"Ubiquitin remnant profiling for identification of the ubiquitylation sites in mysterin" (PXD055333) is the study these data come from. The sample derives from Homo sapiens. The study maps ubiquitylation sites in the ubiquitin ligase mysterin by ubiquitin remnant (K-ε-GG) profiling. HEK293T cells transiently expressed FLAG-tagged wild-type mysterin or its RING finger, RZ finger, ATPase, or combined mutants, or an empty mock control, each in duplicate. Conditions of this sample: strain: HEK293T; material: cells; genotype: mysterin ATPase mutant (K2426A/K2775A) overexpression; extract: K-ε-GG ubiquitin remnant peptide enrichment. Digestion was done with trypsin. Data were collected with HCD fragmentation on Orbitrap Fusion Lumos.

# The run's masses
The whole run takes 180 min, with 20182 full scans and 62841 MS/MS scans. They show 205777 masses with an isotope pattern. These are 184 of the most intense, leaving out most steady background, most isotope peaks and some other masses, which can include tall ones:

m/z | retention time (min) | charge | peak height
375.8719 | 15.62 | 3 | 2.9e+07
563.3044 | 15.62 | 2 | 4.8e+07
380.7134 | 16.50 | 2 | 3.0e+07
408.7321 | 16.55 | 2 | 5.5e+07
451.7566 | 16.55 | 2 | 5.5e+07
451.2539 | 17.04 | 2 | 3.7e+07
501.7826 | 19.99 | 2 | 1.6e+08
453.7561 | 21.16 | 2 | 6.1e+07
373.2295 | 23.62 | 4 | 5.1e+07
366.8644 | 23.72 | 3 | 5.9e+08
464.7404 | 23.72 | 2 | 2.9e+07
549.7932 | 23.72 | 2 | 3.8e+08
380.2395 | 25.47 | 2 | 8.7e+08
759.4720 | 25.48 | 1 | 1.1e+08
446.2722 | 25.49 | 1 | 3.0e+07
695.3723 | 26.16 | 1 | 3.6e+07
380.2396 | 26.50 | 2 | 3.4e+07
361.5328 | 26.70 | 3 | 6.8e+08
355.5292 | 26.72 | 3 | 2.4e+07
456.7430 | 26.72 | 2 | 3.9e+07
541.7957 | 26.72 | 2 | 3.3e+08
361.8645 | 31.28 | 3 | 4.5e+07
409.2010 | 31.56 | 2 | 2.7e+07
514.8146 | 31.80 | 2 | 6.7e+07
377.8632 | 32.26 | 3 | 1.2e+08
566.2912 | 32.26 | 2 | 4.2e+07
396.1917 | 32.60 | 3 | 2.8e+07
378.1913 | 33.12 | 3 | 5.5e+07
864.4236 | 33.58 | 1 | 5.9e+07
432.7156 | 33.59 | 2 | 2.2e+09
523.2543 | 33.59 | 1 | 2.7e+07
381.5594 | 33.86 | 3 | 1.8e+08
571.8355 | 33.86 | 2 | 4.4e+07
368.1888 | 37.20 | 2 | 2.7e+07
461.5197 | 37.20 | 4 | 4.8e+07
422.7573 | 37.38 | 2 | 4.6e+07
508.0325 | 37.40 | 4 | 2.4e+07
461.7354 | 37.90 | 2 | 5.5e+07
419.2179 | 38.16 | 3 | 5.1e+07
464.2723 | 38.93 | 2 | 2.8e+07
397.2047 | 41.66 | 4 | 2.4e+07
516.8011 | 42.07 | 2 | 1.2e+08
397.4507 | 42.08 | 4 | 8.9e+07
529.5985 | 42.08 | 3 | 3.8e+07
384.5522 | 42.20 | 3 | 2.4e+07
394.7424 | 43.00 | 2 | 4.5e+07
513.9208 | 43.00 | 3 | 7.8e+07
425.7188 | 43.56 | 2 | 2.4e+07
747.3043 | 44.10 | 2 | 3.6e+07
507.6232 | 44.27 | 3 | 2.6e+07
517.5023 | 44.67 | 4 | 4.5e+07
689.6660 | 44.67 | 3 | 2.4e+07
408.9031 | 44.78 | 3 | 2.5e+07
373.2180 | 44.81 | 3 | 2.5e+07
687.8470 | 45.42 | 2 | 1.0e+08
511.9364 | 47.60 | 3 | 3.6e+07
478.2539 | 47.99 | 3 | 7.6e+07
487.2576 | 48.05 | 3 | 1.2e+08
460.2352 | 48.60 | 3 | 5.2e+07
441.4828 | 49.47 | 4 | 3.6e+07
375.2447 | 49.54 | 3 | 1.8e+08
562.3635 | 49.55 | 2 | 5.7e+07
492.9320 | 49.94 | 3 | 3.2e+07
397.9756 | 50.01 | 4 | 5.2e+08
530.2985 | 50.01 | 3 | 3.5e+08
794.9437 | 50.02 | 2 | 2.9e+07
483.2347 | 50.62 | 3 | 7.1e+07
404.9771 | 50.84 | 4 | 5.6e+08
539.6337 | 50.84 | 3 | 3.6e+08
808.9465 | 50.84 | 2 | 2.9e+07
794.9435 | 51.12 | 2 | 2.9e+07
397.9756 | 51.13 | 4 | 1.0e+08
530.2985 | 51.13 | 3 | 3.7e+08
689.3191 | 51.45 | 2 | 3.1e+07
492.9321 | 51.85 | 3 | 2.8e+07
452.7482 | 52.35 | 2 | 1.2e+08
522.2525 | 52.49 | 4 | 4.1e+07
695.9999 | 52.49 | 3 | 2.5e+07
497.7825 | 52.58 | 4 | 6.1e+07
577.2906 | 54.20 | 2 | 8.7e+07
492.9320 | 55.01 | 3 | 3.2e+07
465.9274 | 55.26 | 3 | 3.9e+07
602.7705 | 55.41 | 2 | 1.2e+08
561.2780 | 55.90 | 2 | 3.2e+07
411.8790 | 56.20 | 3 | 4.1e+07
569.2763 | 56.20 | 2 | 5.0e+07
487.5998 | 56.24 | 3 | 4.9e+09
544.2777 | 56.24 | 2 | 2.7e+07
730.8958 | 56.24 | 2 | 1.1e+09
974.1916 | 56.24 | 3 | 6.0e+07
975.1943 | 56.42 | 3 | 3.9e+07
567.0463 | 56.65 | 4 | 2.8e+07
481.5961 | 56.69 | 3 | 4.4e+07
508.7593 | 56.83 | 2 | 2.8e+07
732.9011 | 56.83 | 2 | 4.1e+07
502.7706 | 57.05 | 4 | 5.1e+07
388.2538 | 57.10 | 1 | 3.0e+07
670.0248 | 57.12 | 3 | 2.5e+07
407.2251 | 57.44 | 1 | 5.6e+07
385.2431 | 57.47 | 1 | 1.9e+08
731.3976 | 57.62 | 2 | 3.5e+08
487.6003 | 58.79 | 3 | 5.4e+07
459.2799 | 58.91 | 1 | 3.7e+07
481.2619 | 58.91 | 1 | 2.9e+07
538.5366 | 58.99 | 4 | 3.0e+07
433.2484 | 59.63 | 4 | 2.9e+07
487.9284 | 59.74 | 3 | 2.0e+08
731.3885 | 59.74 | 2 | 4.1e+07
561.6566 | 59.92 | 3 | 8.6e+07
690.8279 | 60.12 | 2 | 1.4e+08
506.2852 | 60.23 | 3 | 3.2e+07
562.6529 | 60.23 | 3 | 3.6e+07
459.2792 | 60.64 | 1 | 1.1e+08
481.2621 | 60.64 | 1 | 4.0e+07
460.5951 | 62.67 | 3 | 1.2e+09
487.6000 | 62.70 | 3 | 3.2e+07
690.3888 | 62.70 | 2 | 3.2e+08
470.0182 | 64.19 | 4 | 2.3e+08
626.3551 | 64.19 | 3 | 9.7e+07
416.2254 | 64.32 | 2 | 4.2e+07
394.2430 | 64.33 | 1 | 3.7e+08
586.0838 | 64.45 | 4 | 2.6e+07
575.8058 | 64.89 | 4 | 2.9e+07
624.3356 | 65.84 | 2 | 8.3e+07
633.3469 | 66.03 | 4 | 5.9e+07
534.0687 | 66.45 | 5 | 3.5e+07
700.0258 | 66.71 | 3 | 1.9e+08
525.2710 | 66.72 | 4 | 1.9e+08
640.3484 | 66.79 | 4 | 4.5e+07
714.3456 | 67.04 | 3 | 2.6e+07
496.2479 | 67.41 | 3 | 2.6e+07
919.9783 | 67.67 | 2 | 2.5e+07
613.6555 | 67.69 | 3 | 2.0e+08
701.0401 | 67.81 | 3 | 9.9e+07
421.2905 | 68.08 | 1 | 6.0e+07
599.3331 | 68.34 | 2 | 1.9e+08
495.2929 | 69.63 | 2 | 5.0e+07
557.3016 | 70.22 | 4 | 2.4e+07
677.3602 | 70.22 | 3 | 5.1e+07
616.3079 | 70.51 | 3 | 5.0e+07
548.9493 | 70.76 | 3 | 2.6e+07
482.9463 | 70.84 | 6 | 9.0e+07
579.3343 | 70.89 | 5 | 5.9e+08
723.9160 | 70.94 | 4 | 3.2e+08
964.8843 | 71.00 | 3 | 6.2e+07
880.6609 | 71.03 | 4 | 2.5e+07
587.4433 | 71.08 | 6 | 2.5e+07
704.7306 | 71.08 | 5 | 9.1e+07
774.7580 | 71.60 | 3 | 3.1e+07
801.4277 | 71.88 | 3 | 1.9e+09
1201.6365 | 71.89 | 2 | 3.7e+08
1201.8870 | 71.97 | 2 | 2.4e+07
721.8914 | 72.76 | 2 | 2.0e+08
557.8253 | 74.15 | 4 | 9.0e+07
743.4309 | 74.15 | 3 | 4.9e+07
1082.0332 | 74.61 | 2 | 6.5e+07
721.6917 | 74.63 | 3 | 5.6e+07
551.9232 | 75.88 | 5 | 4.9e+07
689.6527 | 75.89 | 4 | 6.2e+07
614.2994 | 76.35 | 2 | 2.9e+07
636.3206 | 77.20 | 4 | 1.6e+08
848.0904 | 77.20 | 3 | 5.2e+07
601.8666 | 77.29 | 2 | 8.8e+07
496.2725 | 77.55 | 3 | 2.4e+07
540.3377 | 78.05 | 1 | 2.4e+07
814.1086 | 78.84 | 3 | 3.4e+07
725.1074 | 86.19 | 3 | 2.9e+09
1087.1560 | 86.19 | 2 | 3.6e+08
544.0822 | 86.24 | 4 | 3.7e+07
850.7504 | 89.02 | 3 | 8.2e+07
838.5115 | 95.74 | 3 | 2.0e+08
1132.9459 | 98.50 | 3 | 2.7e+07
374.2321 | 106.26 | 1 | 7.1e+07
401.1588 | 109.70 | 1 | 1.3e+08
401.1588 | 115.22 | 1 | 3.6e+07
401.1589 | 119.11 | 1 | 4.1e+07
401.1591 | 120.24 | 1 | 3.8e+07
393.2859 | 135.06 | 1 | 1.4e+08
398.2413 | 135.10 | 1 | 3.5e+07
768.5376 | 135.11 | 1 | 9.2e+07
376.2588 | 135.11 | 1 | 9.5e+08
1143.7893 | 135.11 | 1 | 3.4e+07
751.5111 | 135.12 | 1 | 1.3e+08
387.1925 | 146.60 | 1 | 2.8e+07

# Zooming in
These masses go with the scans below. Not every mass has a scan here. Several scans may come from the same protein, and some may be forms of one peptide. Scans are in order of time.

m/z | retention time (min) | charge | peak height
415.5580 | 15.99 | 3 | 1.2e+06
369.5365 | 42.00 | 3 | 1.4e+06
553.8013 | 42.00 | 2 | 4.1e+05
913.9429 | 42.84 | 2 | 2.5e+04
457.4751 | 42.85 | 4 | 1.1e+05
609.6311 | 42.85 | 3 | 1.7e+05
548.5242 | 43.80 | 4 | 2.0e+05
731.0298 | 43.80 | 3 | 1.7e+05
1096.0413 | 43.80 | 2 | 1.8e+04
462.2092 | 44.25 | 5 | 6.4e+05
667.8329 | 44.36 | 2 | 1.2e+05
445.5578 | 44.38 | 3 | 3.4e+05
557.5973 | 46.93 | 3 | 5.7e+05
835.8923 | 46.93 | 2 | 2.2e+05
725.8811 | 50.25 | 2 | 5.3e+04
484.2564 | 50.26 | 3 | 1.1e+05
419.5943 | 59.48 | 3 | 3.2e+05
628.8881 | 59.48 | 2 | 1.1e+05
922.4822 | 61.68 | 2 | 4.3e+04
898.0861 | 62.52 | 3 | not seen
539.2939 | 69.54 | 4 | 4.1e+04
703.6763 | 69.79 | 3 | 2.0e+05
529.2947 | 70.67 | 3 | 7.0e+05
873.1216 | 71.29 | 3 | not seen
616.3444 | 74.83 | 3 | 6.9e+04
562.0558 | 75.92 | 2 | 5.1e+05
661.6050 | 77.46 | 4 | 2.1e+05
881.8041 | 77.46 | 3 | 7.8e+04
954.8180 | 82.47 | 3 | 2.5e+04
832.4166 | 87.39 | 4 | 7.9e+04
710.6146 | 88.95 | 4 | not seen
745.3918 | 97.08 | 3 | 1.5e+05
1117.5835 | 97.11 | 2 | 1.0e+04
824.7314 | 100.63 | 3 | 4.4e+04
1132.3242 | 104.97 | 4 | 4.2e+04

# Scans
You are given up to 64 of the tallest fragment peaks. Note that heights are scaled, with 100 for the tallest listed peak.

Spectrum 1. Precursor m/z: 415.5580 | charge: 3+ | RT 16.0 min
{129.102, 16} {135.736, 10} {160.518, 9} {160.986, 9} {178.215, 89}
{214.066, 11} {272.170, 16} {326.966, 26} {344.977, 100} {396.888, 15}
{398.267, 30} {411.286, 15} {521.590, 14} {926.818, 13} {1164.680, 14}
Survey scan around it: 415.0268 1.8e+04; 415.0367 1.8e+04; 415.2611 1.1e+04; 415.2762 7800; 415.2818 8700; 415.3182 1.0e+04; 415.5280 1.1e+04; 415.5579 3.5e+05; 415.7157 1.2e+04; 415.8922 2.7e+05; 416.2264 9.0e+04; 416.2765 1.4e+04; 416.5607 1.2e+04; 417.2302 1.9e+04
First choice: KKEESEK[GG]PR
Certainty: leaning
Not ruled out: KK[GG]EESEKPR, doubtful
The doubt is over which residue is modified.
Marked peaks, taking the likeliest candidate: 272.170 y2, 129.102 b2^2

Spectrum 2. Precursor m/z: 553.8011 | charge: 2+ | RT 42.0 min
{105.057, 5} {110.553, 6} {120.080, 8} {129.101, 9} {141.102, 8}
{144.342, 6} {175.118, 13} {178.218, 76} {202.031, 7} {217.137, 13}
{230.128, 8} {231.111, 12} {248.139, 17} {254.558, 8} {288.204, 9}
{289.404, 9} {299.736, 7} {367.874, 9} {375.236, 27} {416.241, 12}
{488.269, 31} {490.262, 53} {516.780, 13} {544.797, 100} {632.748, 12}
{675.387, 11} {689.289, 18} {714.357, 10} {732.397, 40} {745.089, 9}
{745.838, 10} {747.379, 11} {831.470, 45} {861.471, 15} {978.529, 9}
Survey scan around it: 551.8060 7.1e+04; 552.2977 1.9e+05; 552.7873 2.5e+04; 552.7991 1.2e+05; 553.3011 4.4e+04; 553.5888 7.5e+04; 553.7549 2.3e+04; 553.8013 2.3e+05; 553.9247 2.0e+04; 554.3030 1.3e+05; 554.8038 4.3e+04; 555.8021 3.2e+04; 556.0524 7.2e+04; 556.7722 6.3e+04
First choice: QFVK[GG]DSIR
Certainty: confident
Not ruled out: none found
Marked peaks: 175.118 y1, 288.204 y2, 375.236 y3, 490.262 y4, 732.397 y5, 831.470 y6, 416.241 y6^2, 978.529 y7, 714.357 b5-H2O, 248.139 a2, 544.797 precursor-H2O^2, 120.080 immonium F

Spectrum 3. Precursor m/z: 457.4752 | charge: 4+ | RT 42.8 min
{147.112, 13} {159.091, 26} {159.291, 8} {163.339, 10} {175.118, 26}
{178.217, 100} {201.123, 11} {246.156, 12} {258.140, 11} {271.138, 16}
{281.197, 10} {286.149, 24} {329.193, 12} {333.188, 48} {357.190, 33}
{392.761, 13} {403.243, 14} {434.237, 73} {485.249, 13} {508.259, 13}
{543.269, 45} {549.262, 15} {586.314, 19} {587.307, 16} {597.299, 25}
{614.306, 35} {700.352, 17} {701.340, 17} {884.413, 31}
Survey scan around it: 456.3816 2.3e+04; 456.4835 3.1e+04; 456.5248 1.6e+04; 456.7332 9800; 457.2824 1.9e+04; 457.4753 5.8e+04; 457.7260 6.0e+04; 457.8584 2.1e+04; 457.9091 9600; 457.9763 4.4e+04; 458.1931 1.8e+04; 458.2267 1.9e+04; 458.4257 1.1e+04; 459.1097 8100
First choice: REAWASK[GG]DATYTSAR
Certainty: confident
Not ruled out: none found
Marked peaks: 175.118 y1, 246.156 y2, 333.188 y3, 434.237 y4, 597.299 y5, 884.413 y8, 286.149 b2, 357.190 b3, 543.269 b4, 614.306 b5, 701.340 b6, 329.193 a3, 586.314 a5, 159.091 immonium W

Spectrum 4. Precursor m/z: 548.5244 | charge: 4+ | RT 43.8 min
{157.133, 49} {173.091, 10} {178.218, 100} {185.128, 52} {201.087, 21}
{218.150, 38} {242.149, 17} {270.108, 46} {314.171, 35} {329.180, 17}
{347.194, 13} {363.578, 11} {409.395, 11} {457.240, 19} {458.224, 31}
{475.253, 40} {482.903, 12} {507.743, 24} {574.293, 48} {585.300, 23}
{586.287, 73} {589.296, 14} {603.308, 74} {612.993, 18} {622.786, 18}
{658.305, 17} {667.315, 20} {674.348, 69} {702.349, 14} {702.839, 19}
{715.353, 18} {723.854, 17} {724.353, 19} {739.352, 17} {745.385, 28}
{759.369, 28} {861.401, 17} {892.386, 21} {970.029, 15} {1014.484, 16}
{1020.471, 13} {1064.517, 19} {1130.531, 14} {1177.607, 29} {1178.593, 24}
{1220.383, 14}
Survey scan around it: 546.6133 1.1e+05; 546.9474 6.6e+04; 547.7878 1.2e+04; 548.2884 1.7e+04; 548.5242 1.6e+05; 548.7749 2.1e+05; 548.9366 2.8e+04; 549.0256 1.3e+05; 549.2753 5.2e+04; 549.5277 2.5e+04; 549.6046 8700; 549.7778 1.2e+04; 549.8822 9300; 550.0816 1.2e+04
First choice: LAELQAK[GG]HGDPGDAAQQEAK
Certainty: fairly confident
Not ruled out: none found
Marked peaks: 218.150 y2, 347.194 y3, 475.253 y4, 603.308 y5, 674.348 y6, 745.385 y7, 1014.484 y10, 507.743 y10^2, 185.128 b2, 314.171 b3, 1177.607 b10, 589.296 b10^2, 723.854 b13^2, 482.903 b13^3, 759.369 b14^2, 329.180 y3-H2O, 457.240 y4-H2O, 458.224 y4-NH3, 585.300 y5-H2O, 586.287 y5-NH3, 157.133 a2, 173.091 internal AE-CO, 201.087 internal AE, 242.149 internal LQ, 270.108 internal GDP, 724.353 b13^2 iso1

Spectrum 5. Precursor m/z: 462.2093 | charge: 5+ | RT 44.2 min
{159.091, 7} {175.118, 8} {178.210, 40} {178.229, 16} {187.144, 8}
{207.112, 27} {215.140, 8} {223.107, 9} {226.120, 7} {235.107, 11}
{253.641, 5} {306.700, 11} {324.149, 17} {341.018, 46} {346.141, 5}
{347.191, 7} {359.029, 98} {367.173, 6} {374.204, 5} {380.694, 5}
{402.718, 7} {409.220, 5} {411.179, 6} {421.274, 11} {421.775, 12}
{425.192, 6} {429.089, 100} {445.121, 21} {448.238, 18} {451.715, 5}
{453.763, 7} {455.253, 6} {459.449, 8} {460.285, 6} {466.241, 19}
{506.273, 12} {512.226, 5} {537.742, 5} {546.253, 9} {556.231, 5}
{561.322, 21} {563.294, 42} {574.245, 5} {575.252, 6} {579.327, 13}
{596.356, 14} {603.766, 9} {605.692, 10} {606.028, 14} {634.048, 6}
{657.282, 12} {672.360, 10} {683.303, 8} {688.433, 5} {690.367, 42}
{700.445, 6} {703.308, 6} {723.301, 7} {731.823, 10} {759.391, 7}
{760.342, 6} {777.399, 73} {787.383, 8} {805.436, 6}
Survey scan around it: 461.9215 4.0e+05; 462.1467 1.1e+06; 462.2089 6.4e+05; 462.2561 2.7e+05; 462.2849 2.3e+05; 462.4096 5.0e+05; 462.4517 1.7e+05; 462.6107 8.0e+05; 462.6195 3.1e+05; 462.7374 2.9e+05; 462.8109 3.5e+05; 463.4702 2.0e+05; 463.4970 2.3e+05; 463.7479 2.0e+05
First choice: LTWHSYPSEDDDKKDDK[GG]N
Certainty: tentative
Not ruled out: LTWHSYPSEDDDKK[GG]DDKN, doubtful; LTWHSYPSEDDDK[GG]KDDKN, doubtful
The doubt is over which residue is modified.
Marked peaks, taking the likeliest candidate: 546.253 y8^2, 603.766 y9^2, 215.140 b2, 537.742 y8-NH3^2, 657.282 b11-H2O^2, 187.144 a2, 159.091 immonium W

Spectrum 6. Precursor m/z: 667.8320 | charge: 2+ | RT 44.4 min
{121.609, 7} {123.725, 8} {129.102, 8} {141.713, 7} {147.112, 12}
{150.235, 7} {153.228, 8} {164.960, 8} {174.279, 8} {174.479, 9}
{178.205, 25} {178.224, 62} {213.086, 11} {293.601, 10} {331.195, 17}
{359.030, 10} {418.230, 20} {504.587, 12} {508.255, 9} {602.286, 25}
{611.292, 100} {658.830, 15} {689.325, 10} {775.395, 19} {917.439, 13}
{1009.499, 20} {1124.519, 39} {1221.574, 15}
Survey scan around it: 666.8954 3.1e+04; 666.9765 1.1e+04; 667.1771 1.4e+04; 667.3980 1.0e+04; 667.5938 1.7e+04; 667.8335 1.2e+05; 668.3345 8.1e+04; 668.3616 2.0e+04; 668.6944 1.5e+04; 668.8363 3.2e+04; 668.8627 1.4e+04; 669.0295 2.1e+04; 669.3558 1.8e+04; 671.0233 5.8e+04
First choice: LPDSFK[GG]DSPSK
Certainty: confident
Not ruled out: none found
Marked peaks: 147.112 y1, 331.195 y3, 418.230 y4, 775.395 y6, 1009.499 y8, 1124.519 y9, 1221.574 y10, 611.292 y10^2, 917.439 b7, 129.102 y1-H2O, 602.286 y10-H2O^2, 658.830 precursor-H2O^2, 213.086 internal PD, 689.325 internal PDSFK[GG]

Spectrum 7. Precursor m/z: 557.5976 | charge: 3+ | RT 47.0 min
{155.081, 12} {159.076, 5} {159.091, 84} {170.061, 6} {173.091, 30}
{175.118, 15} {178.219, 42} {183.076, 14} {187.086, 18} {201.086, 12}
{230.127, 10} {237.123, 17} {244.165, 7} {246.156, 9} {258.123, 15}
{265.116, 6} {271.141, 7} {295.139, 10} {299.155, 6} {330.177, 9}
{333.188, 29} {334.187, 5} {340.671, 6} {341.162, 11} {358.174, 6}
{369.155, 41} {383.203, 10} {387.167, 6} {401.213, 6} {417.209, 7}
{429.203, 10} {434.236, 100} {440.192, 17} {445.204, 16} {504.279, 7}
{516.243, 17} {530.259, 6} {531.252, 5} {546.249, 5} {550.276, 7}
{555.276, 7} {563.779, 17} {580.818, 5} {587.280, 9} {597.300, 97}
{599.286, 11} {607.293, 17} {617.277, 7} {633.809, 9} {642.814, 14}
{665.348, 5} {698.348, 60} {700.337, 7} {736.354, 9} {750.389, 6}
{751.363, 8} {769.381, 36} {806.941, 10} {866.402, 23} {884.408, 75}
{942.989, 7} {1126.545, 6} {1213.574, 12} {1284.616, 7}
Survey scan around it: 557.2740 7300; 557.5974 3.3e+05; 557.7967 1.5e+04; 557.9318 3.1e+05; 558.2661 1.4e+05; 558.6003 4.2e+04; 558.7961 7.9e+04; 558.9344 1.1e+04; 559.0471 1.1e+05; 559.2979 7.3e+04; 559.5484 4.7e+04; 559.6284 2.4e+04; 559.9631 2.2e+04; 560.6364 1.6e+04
Against scan 3, the neutral mass is about 156.10 Da lighter. Recurring here: scan 3's y1, y2, y3, y4, y5 and y8. Shifted by that mass: scan 3's b3 to 201.086 (b2 here), b4 to 387.167 (b3 here).
First choice: EAWASK[GG]DATYTSAR
Certainty: confident
Not ruled out: none found
Marked peaks: 175.118 y1, 246.156 y2, 333.188 y3, 434.236 y4, 597.300 y5, 299.155 y5^2, 698.348 y6, 769.381 y7, 884.408 y8, 1126.545 y9, 563.779 y9^2, 1213.574 y10, 607.293 y10^2, 1284.616 y11, 642.814 y11^2, 201.086 b2, 387.167 b3, 417.209 y4-NH3, 340.671 y6-H2O^2, 341.162 y6-NH3^2, 866.402 y8-H2O, 633.809 y11-H2O^2, 183.076 b2-H2O, 369.155 b3-H2O, 440.192 b4-H2O, 173.091 a2, 159.076 internal AS, 230.127 internal AW-CO, 237.123 internal TY-CO, 258.123 internal AW, 265.116 internal TY, 330.177 internal SK[GG], 358.174 internal K[GG]D, 383.203 internal ASK[GG]-H2O, 401.213 internal ASK[GG], 445.204 internal SK[GG]D, 516.243 internal ASK[GG]D, 530.259 internal K[GG]DAT, 159.091 immonium W

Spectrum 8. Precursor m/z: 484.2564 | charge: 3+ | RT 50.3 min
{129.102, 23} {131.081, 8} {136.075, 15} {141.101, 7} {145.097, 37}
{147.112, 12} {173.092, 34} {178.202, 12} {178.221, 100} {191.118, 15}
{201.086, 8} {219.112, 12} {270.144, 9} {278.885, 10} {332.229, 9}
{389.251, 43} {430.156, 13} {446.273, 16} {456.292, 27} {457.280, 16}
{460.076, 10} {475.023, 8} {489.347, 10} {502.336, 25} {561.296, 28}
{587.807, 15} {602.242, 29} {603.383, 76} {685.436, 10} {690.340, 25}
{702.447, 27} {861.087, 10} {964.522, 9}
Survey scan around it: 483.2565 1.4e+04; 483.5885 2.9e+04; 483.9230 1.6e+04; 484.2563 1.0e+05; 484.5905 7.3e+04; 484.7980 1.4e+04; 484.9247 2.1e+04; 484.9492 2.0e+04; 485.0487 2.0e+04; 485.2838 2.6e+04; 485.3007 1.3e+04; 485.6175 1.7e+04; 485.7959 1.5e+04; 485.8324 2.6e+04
First choice: TAAENDFVTLK[GG]K
Certainty: confident
Not ruled out: none found
Marked peaks: 147.112 y1, 389.251 y2, 502.336 y3, 603.383 y4, 702.447 y5, 173.092 b2, 602.242 b6, 129.102 y1-H2O, 145.097 a2, 201.086 internal AE, 430.156 internal AEND, 457.280 internal TLK[GG]

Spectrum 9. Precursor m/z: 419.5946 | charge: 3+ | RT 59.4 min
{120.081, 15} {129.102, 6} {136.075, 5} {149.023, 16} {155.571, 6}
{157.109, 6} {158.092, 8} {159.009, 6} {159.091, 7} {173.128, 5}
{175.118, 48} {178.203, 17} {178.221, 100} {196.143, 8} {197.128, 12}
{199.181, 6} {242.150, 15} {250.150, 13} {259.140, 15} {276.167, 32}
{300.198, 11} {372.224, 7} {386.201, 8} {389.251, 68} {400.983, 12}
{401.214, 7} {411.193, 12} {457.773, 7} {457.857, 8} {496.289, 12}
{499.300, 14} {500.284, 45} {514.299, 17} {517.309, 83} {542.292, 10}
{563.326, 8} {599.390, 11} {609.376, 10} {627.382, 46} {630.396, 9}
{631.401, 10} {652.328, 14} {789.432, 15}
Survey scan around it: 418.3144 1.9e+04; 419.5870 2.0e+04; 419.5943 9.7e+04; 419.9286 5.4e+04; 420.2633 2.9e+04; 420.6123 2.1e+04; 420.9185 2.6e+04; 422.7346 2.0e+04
First choice: LK[GG]ASLLQLTR
Certainty: confident
Not ruled out: none found
Marked peaks: 175.118 y1, 276.167 y2, 389.251 y3, 517.309 y4, 630.396 y5, 514.299 b4, 627.382 b5, 157.109 y1-H2O, 158.092 y1-NH3, 259.140 y2-NH3, 372.224 y3-NH3, 499.300 y4-H2O, 500.284 y4-NH3, 250.150 y4-H2O^2, 496.289 b4-H2O, 609.376 b5-H2O, 599.390 a5, 242.150 internal LQ, 401.214 internal K[GG]AS

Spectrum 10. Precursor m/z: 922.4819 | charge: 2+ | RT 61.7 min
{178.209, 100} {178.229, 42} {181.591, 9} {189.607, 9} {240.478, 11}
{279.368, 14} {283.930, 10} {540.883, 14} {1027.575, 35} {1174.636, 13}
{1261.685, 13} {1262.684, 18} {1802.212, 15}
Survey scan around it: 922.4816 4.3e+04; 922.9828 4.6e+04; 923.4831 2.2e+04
First choice: NPEK[GG]SFPVNSDVGVLK
Certainty: tentative
Not ruled out: none found
Marked peaks: 1027.575 y10, 1174.636 y11, 1261.685 y12, 1262.684 y12 iso1

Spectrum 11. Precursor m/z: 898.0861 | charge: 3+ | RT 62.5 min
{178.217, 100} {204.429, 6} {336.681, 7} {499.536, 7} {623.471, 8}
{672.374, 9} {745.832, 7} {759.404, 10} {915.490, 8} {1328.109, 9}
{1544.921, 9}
First choice: LMNK[GG]SIEGTADDEEEGVSPDTAIR with an M+1 precursor
Certainty: tentative
Not ruled out: none found
Marked peaks: 672.374 y6, 336.681 y6^2, 759.404 y7, 915.490 y9

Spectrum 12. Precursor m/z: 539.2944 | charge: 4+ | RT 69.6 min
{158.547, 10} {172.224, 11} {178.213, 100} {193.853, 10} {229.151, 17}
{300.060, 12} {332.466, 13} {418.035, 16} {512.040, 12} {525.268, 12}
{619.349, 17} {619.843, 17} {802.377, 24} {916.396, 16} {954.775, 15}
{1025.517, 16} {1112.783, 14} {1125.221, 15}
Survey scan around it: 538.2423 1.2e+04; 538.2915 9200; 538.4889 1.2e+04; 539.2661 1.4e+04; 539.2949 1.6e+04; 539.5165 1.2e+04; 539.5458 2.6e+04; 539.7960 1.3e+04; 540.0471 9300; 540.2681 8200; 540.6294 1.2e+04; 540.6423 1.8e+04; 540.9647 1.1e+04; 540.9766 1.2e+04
First choice: IQAAEYGLAVLEEK[GG]HQLK
Certainty: tentative
Not ruled out: IQAAEYGLAVLEEKHQLK[GG], doubtful
The doubt is over which residue is modified.
Marked peaks, taking the likeliest candidate: 1025.517 y7, 619.349 y9^2

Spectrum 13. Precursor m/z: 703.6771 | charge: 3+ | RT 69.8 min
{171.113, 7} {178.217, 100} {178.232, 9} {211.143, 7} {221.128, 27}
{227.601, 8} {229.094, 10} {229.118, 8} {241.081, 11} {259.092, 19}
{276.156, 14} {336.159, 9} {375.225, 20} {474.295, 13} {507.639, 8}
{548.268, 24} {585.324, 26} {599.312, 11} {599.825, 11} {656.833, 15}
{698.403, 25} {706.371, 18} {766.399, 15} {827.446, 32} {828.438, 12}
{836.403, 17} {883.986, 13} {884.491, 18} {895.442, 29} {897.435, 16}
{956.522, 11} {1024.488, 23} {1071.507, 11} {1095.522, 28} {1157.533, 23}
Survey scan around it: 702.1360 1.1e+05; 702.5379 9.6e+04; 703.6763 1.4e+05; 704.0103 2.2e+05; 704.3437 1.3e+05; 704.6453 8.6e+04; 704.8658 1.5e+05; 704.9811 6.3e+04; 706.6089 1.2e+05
First choice: KVEEVLEEEEEEYVVEK
Certainty: confident
Not ruled out: none found
Marked peaks: 276.156 y2, 375.225 y3, 474.295 y4, 766.399 y6, 895.442 y7, 1024.488 y8, 585.324 b5, 698.403 b6, 827.446 b7, 211.143 b2-NH3

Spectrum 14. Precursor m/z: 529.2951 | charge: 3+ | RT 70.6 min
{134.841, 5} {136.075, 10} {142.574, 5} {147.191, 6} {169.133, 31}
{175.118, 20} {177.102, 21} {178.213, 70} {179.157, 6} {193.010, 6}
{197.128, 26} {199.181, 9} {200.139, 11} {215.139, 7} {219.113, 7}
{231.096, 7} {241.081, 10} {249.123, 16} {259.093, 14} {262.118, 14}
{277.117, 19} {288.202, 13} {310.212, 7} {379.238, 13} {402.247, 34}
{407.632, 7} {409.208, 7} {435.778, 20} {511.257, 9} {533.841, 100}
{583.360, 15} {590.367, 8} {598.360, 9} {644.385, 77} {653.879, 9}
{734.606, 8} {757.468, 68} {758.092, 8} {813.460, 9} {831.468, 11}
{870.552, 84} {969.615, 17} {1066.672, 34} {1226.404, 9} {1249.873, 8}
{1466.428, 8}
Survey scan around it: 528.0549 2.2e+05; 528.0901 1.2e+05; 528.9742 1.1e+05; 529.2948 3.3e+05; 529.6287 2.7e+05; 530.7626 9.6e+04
First choice: GGFEEPVLLK[GG]NIR
Certainty: confident
Not ruled out: none found
Marked peaks: 175.118 y1, 288.202 y2, 402.247 y3, 644.385 y4, 757.468 y5, 379.238 y5^2, 870.552 y6, 435.778 y6^2, 969.615 y7, 1066.672 y8, 533.841 y8^2, 598.360 y9^2, 262.118 b3, 653.879 y10-H2O^2, 169.133 internal PV-CO, 197.128 internal PV, 231.096 internal EE-CO, 241.081 internal EE-H2O, 249.123 internal FE-CO, 259.093 internal EE, 277.117 internal FE, 310.212 internal PVL, 583.360 internal LLK[GG]N

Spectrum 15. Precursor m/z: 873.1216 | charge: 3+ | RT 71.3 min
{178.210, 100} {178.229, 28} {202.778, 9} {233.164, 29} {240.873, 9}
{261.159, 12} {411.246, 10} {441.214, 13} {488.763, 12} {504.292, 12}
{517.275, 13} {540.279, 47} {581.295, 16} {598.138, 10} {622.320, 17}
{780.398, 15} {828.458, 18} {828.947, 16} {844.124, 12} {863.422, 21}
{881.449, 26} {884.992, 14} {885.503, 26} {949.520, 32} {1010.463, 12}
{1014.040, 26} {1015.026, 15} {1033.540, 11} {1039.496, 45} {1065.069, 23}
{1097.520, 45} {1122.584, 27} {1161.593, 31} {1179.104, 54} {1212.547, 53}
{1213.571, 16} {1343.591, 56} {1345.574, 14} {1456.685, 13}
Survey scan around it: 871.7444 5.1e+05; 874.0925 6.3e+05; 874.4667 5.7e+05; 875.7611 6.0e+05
First choice: FLNDTEELAVARPEDTVGALK[GG]SK
Certainty: fairly confident
Not ruled out: none found
Marked peaks: 828.458 y15^2, 884.992 y16^2, 949.520 y17^2, 1014.040 y18^2, 1179.104 y21^2, 261.159 b2, 233.164 a2

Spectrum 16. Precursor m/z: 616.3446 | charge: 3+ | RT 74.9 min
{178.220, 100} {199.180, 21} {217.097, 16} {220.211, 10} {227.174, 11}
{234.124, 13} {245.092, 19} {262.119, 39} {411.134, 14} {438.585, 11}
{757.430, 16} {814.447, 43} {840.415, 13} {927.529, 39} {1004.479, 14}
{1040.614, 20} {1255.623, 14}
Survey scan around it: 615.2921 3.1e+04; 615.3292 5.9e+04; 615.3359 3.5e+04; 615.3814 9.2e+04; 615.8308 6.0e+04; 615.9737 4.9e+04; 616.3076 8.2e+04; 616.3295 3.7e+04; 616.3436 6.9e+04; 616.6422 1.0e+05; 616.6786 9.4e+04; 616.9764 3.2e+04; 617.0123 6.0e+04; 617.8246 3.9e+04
First choice: FNFVGK[GG]ILGPQGNTIK
Certainty: fairly confident
Not ruled out: none found
Marked peaks: 757.430 y7, 814.447 y8, 927.529 y9, 1040.614 y10, 262.119 b2, 245.092 b2-NH3, 234.124 a2, 199.180 internal IL-CO, 227.174 internal IL

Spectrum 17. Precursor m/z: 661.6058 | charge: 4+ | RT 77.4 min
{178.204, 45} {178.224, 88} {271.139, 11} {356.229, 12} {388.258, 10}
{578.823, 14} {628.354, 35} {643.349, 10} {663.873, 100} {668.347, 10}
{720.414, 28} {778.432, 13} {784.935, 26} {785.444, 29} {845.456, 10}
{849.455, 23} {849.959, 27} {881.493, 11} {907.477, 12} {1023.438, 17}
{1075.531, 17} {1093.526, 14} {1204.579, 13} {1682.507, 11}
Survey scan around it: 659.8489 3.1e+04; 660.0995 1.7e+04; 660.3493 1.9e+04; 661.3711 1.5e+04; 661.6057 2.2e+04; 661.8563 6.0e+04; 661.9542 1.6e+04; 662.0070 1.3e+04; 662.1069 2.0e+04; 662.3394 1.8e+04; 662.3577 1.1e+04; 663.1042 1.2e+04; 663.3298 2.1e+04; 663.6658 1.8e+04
First choice: LK[GG]FLNDTEELAVARPEDTVGALK
Certainty: fairly confident
Not ruled out: none found
Marked peaks: 388.258 y4, 578.823 y11^2, 628.354 y12^2, 663.873 y13^2, 720.414 y14^2, 784.935 y15^2, 849.455 y16^2, 356.229 b2, 845.456 b6, 1075.531 b8, 1204.579 b9, 849.959 y16^2 iso1

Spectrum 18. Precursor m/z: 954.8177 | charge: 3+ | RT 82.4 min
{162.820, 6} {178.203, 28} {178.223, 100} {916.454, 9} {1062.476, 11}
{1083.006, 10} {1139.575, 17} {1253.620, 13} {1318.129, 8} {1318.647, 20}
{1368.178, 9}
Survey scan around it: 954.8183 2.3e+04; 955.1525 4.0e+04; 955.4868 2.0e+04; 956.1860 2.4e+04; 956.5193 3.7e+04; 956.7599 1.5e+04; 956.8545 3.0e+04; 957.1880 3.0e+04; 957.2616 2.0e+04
First choice: KVEEVLEEEEEEYVVEK[GG]VLDRR
Certainty: tentative
Not ruled out: none found
Marked peaks: 1083.006 y16^2, 1139.575 y17^2, 1253.620 y19^2, 1318.129 y20^2

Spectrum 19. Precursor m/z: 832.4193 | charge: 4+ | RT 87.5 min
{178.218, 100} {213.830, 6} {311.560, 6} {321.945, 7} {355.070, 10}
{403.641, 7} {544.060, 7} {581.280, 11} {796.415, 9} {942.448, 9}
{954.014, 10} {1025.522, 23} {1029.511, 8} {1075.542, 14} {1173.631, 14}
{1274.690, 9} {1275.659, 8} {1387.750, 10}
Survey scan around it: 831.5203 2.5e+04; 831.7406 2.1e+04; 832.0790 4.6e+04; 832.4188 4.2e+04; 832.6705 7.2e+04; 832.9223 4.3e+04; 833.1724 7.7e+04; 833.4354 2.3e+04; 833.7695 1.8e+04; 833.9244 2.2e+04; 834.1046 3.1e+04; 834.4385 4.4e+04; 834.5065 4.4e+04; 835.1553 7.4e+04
First choice: K[GG]APGFGGFGSSAVSGGSTAAMITETIIETDKPK
Certainty: tentative
Not ruled out: none found
Marked peaks: 1173.631 y10, 1274.690 y11, 1387.750 y12, 1025.522 y20^2, 581.280 b12-NH3^2

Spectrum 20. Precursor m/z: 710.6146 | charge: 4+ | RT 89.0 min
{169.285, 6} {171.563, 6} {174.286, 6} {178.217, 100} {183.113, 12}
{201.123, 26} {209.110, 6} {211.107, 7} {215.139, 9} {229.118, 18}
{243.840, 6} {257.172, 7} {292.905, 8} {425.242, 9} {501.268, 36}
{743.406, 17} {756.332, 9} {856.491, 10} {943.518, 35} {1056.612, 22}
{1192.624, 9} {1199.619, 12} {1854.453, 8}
First choice: EVITSDELMAHLGNC[Carbamidomethyl]LLSIK[GG]PQEK
Certainty: fairly confident
Not ruled out: none found
Marked peaks: 501.268 y4, 743.406 y5, 856.491 y6, 943.518 y7, 1056.612 y8, 229.118 b2, 211.107 b2-H2O, 425.242 b4-H2O, 756.332 b7-H2O, 201.123 a2, 215.139 internal IT

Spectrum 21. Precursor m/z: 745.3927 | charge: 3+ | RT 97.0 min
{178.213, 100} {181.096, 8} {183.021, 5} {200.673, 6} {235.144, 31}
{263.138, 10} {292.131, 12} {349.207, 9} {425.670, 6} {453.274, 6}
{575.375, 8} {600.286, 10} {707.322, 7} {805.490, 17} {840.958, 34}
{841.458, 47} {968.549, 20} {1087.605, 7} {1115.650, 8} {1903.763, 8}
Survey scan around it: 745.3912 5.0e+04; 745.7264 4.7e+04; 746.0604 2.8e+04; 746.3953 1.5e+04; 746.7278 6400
First choice: YVYQPMEK[GG]LYMVLITTK
Certainty: fairly confident
Not ruled out: none found
Marked peaks: 349.207 y3, 575.375 y5, 805.490 y7, 968.549 y8, 840.958 y13^2, 263.138 b2, 235.144 a2, 841.458 y13^2 iso1

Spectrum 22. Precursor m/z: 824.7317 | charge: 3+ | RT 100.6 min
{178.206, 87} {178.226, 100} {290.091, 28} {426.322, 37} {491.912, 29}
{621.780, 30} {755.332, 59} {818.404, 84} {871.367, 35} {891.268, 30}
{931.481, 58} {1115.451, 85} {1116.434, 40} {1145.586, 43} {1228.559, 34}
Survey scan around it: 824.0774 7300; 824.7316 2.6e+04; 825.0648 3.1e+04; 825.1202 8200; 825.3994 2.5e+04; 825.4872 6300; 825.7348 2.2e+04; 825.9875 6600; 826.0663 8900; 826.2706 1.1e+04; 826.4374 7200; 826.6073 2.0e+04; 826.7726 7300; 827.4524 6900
First choice: LK[GG]AEDFIVDVINMDYGMQEK
Certainty: fairly confident
Not ruled out: none found
Marked peaks: 755.332 y6, 1115.451 y9, 818.404 b6, 931.481 b7, 1145.586 b9

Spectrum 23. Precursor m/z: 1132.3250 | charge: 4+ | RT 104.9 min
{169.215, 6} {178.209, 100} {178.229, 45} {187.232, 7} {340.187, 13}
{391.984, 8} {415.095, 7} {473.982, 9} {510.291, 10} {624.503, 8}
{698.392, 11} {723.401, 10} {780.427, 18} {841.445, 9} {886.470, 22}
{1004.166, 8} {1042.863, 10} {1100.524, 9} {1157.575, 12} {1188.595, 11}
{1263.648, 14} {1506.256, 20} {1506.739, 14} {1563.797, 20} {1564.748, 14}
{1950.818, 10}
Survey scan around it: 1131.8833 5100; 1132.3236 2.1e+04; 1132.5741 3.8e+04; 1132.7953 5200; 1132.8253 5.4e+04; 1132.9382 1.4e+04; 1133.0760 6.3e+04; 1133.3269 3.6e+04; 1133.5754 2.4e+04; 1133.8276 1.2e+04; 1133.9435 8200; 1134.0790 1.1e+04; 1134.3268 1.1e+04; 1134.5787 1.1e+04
First choice: not identified

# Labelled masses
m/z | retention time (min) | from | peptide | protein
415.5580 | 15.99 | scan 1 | KKEESEK[GG]PR (site uncertain) | CBX1
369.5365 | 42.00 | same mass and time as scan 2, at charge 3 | QFVK[GG]DSIR | SEC61G
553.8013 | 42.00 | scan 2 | QFVK[GG]DSIR | SEC61G
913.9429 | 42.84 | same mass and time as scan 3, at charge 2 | REAWASK[GG]DATYTSAR | MCM7
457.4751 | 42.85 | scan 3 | REAWASK[GG]DATYTSAR | MCM7
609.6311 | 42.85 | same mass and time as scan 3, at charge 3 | REAWASK[GG]DATYTSAR | MCM7
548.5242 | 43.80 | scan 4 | LAELQAK[GG]HGDPGDAAQQEAK | PDCD5
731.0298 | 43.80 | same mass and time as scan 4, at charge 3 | LAELQAK[GG]HGDPGDAAQQEAK | PDCD5
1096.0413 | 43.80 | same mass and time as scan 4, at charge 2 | LAELQAK[GG]HGDPGDAAQQEAK | PDCD5
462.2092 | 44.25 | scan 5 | LTWHSYPSEDDDKKDDK[GG]N (site uncertain) | CBX1
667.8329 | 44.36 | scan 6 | LPDSFK[GG]DSPSK | STOM
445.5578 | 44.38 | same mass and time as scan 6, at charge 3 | LPDSFK[GG]DSPSK | STOM
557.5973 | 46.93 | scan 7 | EAWASK[GG]DATYTSAR | MCM7
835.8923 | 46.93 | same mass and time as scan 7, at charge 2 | EAWASK[GG]DATYTSAR | MCM7
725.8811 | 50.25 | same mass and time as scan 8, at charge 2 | TAAENDFVTLK[GG]K | KRT2 (or a close relative), a contaminant
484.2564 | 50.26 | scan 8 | TAAENDFVTLK[GG]K | KRT2 (or a close relative), a contaminant
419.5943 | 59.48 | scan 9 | LK[GG]ASLLQLTR | SPC24
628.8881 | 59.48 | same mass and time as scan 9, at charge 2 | LK[GG]ASLLQLTR | SPC24
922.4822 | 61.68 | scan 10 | NPEK[GG]SFPVNSDVGVLK (uncertain) | ARCN1, if the peptide is right
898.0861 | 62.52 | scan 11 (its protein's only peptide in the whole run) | LMNK[GG]SIEGTADDEEEGVSPDTAIR with an M+1 precursor (uncertain) | PDS5A, if the peptide is right (rests on one peptide)
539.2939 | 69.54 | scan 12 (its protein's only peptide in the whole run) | IQAAEYGLAVLEEK[GG]HQLK (only a guess) | BICD2, if the peptide is right (rests on one peptide)
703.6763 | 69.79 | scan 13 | KVEEVLEEEEEEYVVEK | CBX1
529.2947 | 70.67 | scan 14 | GGFEEPVLLK[GG]NIR | SAMHD1
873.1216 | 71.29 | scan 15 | FLNDTEELAVARPEDTVGALK[GG]SK | TMUB2
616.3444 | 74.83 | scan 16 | FNFVGK[GG]ILGPQGNTIK | KHDRBS1
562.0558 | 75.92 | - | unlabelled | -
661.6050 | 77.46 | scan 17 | LK[GG]FLNDTEELAVARPEDTVGALK | TMUB2
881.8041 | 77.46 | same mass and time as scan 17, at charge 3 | LK[GG]FLNDTEELAVARPEDTVGALK | TMUB2
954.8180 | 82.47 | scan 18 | KVEEVLEEEEEEYVVEK[GG]VLDRR (uncertain) | CBX1, if the peptide is right
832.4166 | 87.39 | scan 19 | K[GG]APGFGGFGSSAVSGGSTAAMITETIIETDKPK (uncertain) | ARCN1, if the peptide is right
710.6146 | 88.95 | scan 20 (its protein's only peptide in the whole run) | EVITSDELMAHLGNC[Carbamidomethyl]LLSIK[GG]PQEK | MINDY1 (rests on one peptide)
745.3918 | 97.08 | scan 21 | YVYQPMEK[GG]LYMVLITTK | ARCN1
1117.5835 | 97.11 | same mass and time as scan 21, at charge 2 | YVYQPMEK[GG]LYMVLITTK | ARCN1
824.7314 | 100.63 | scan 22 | LK[GG]AEDFIVDVINMDYGMQEK | SAMHD1
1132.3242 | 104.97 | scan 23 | unlabelled | -

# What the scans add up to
- Scans 1, 5 and 13: 3 peptides of Chromobox protein homolog 1 (CBX1, P83916). These scans cover residues 9-25, 103-111 and 168-185 of its 185 residues. Scan 18 may belong here too.
- Scans 3 and 7: 2 peptides of DNA replication licensing factor MCM7 (MCM7, P33993). These scans cover residues 590-604 of its 719 residues.
- Scans 14 and 22: 2 peptides of Deoxynucleoside triphosphate triphosphohydrolase SAMHD1 (SAMHD1, Q9Y3Z3). These scans cover residues 57-69 and 493-512 of its 626 residues.
- Scans 15 and 17: 2 peptides of Transmembrane and ubiquitin-like domain-containing protein 2 (TMUB2, Q71RG4). These scans cover residues 178-202 of its 321 residues.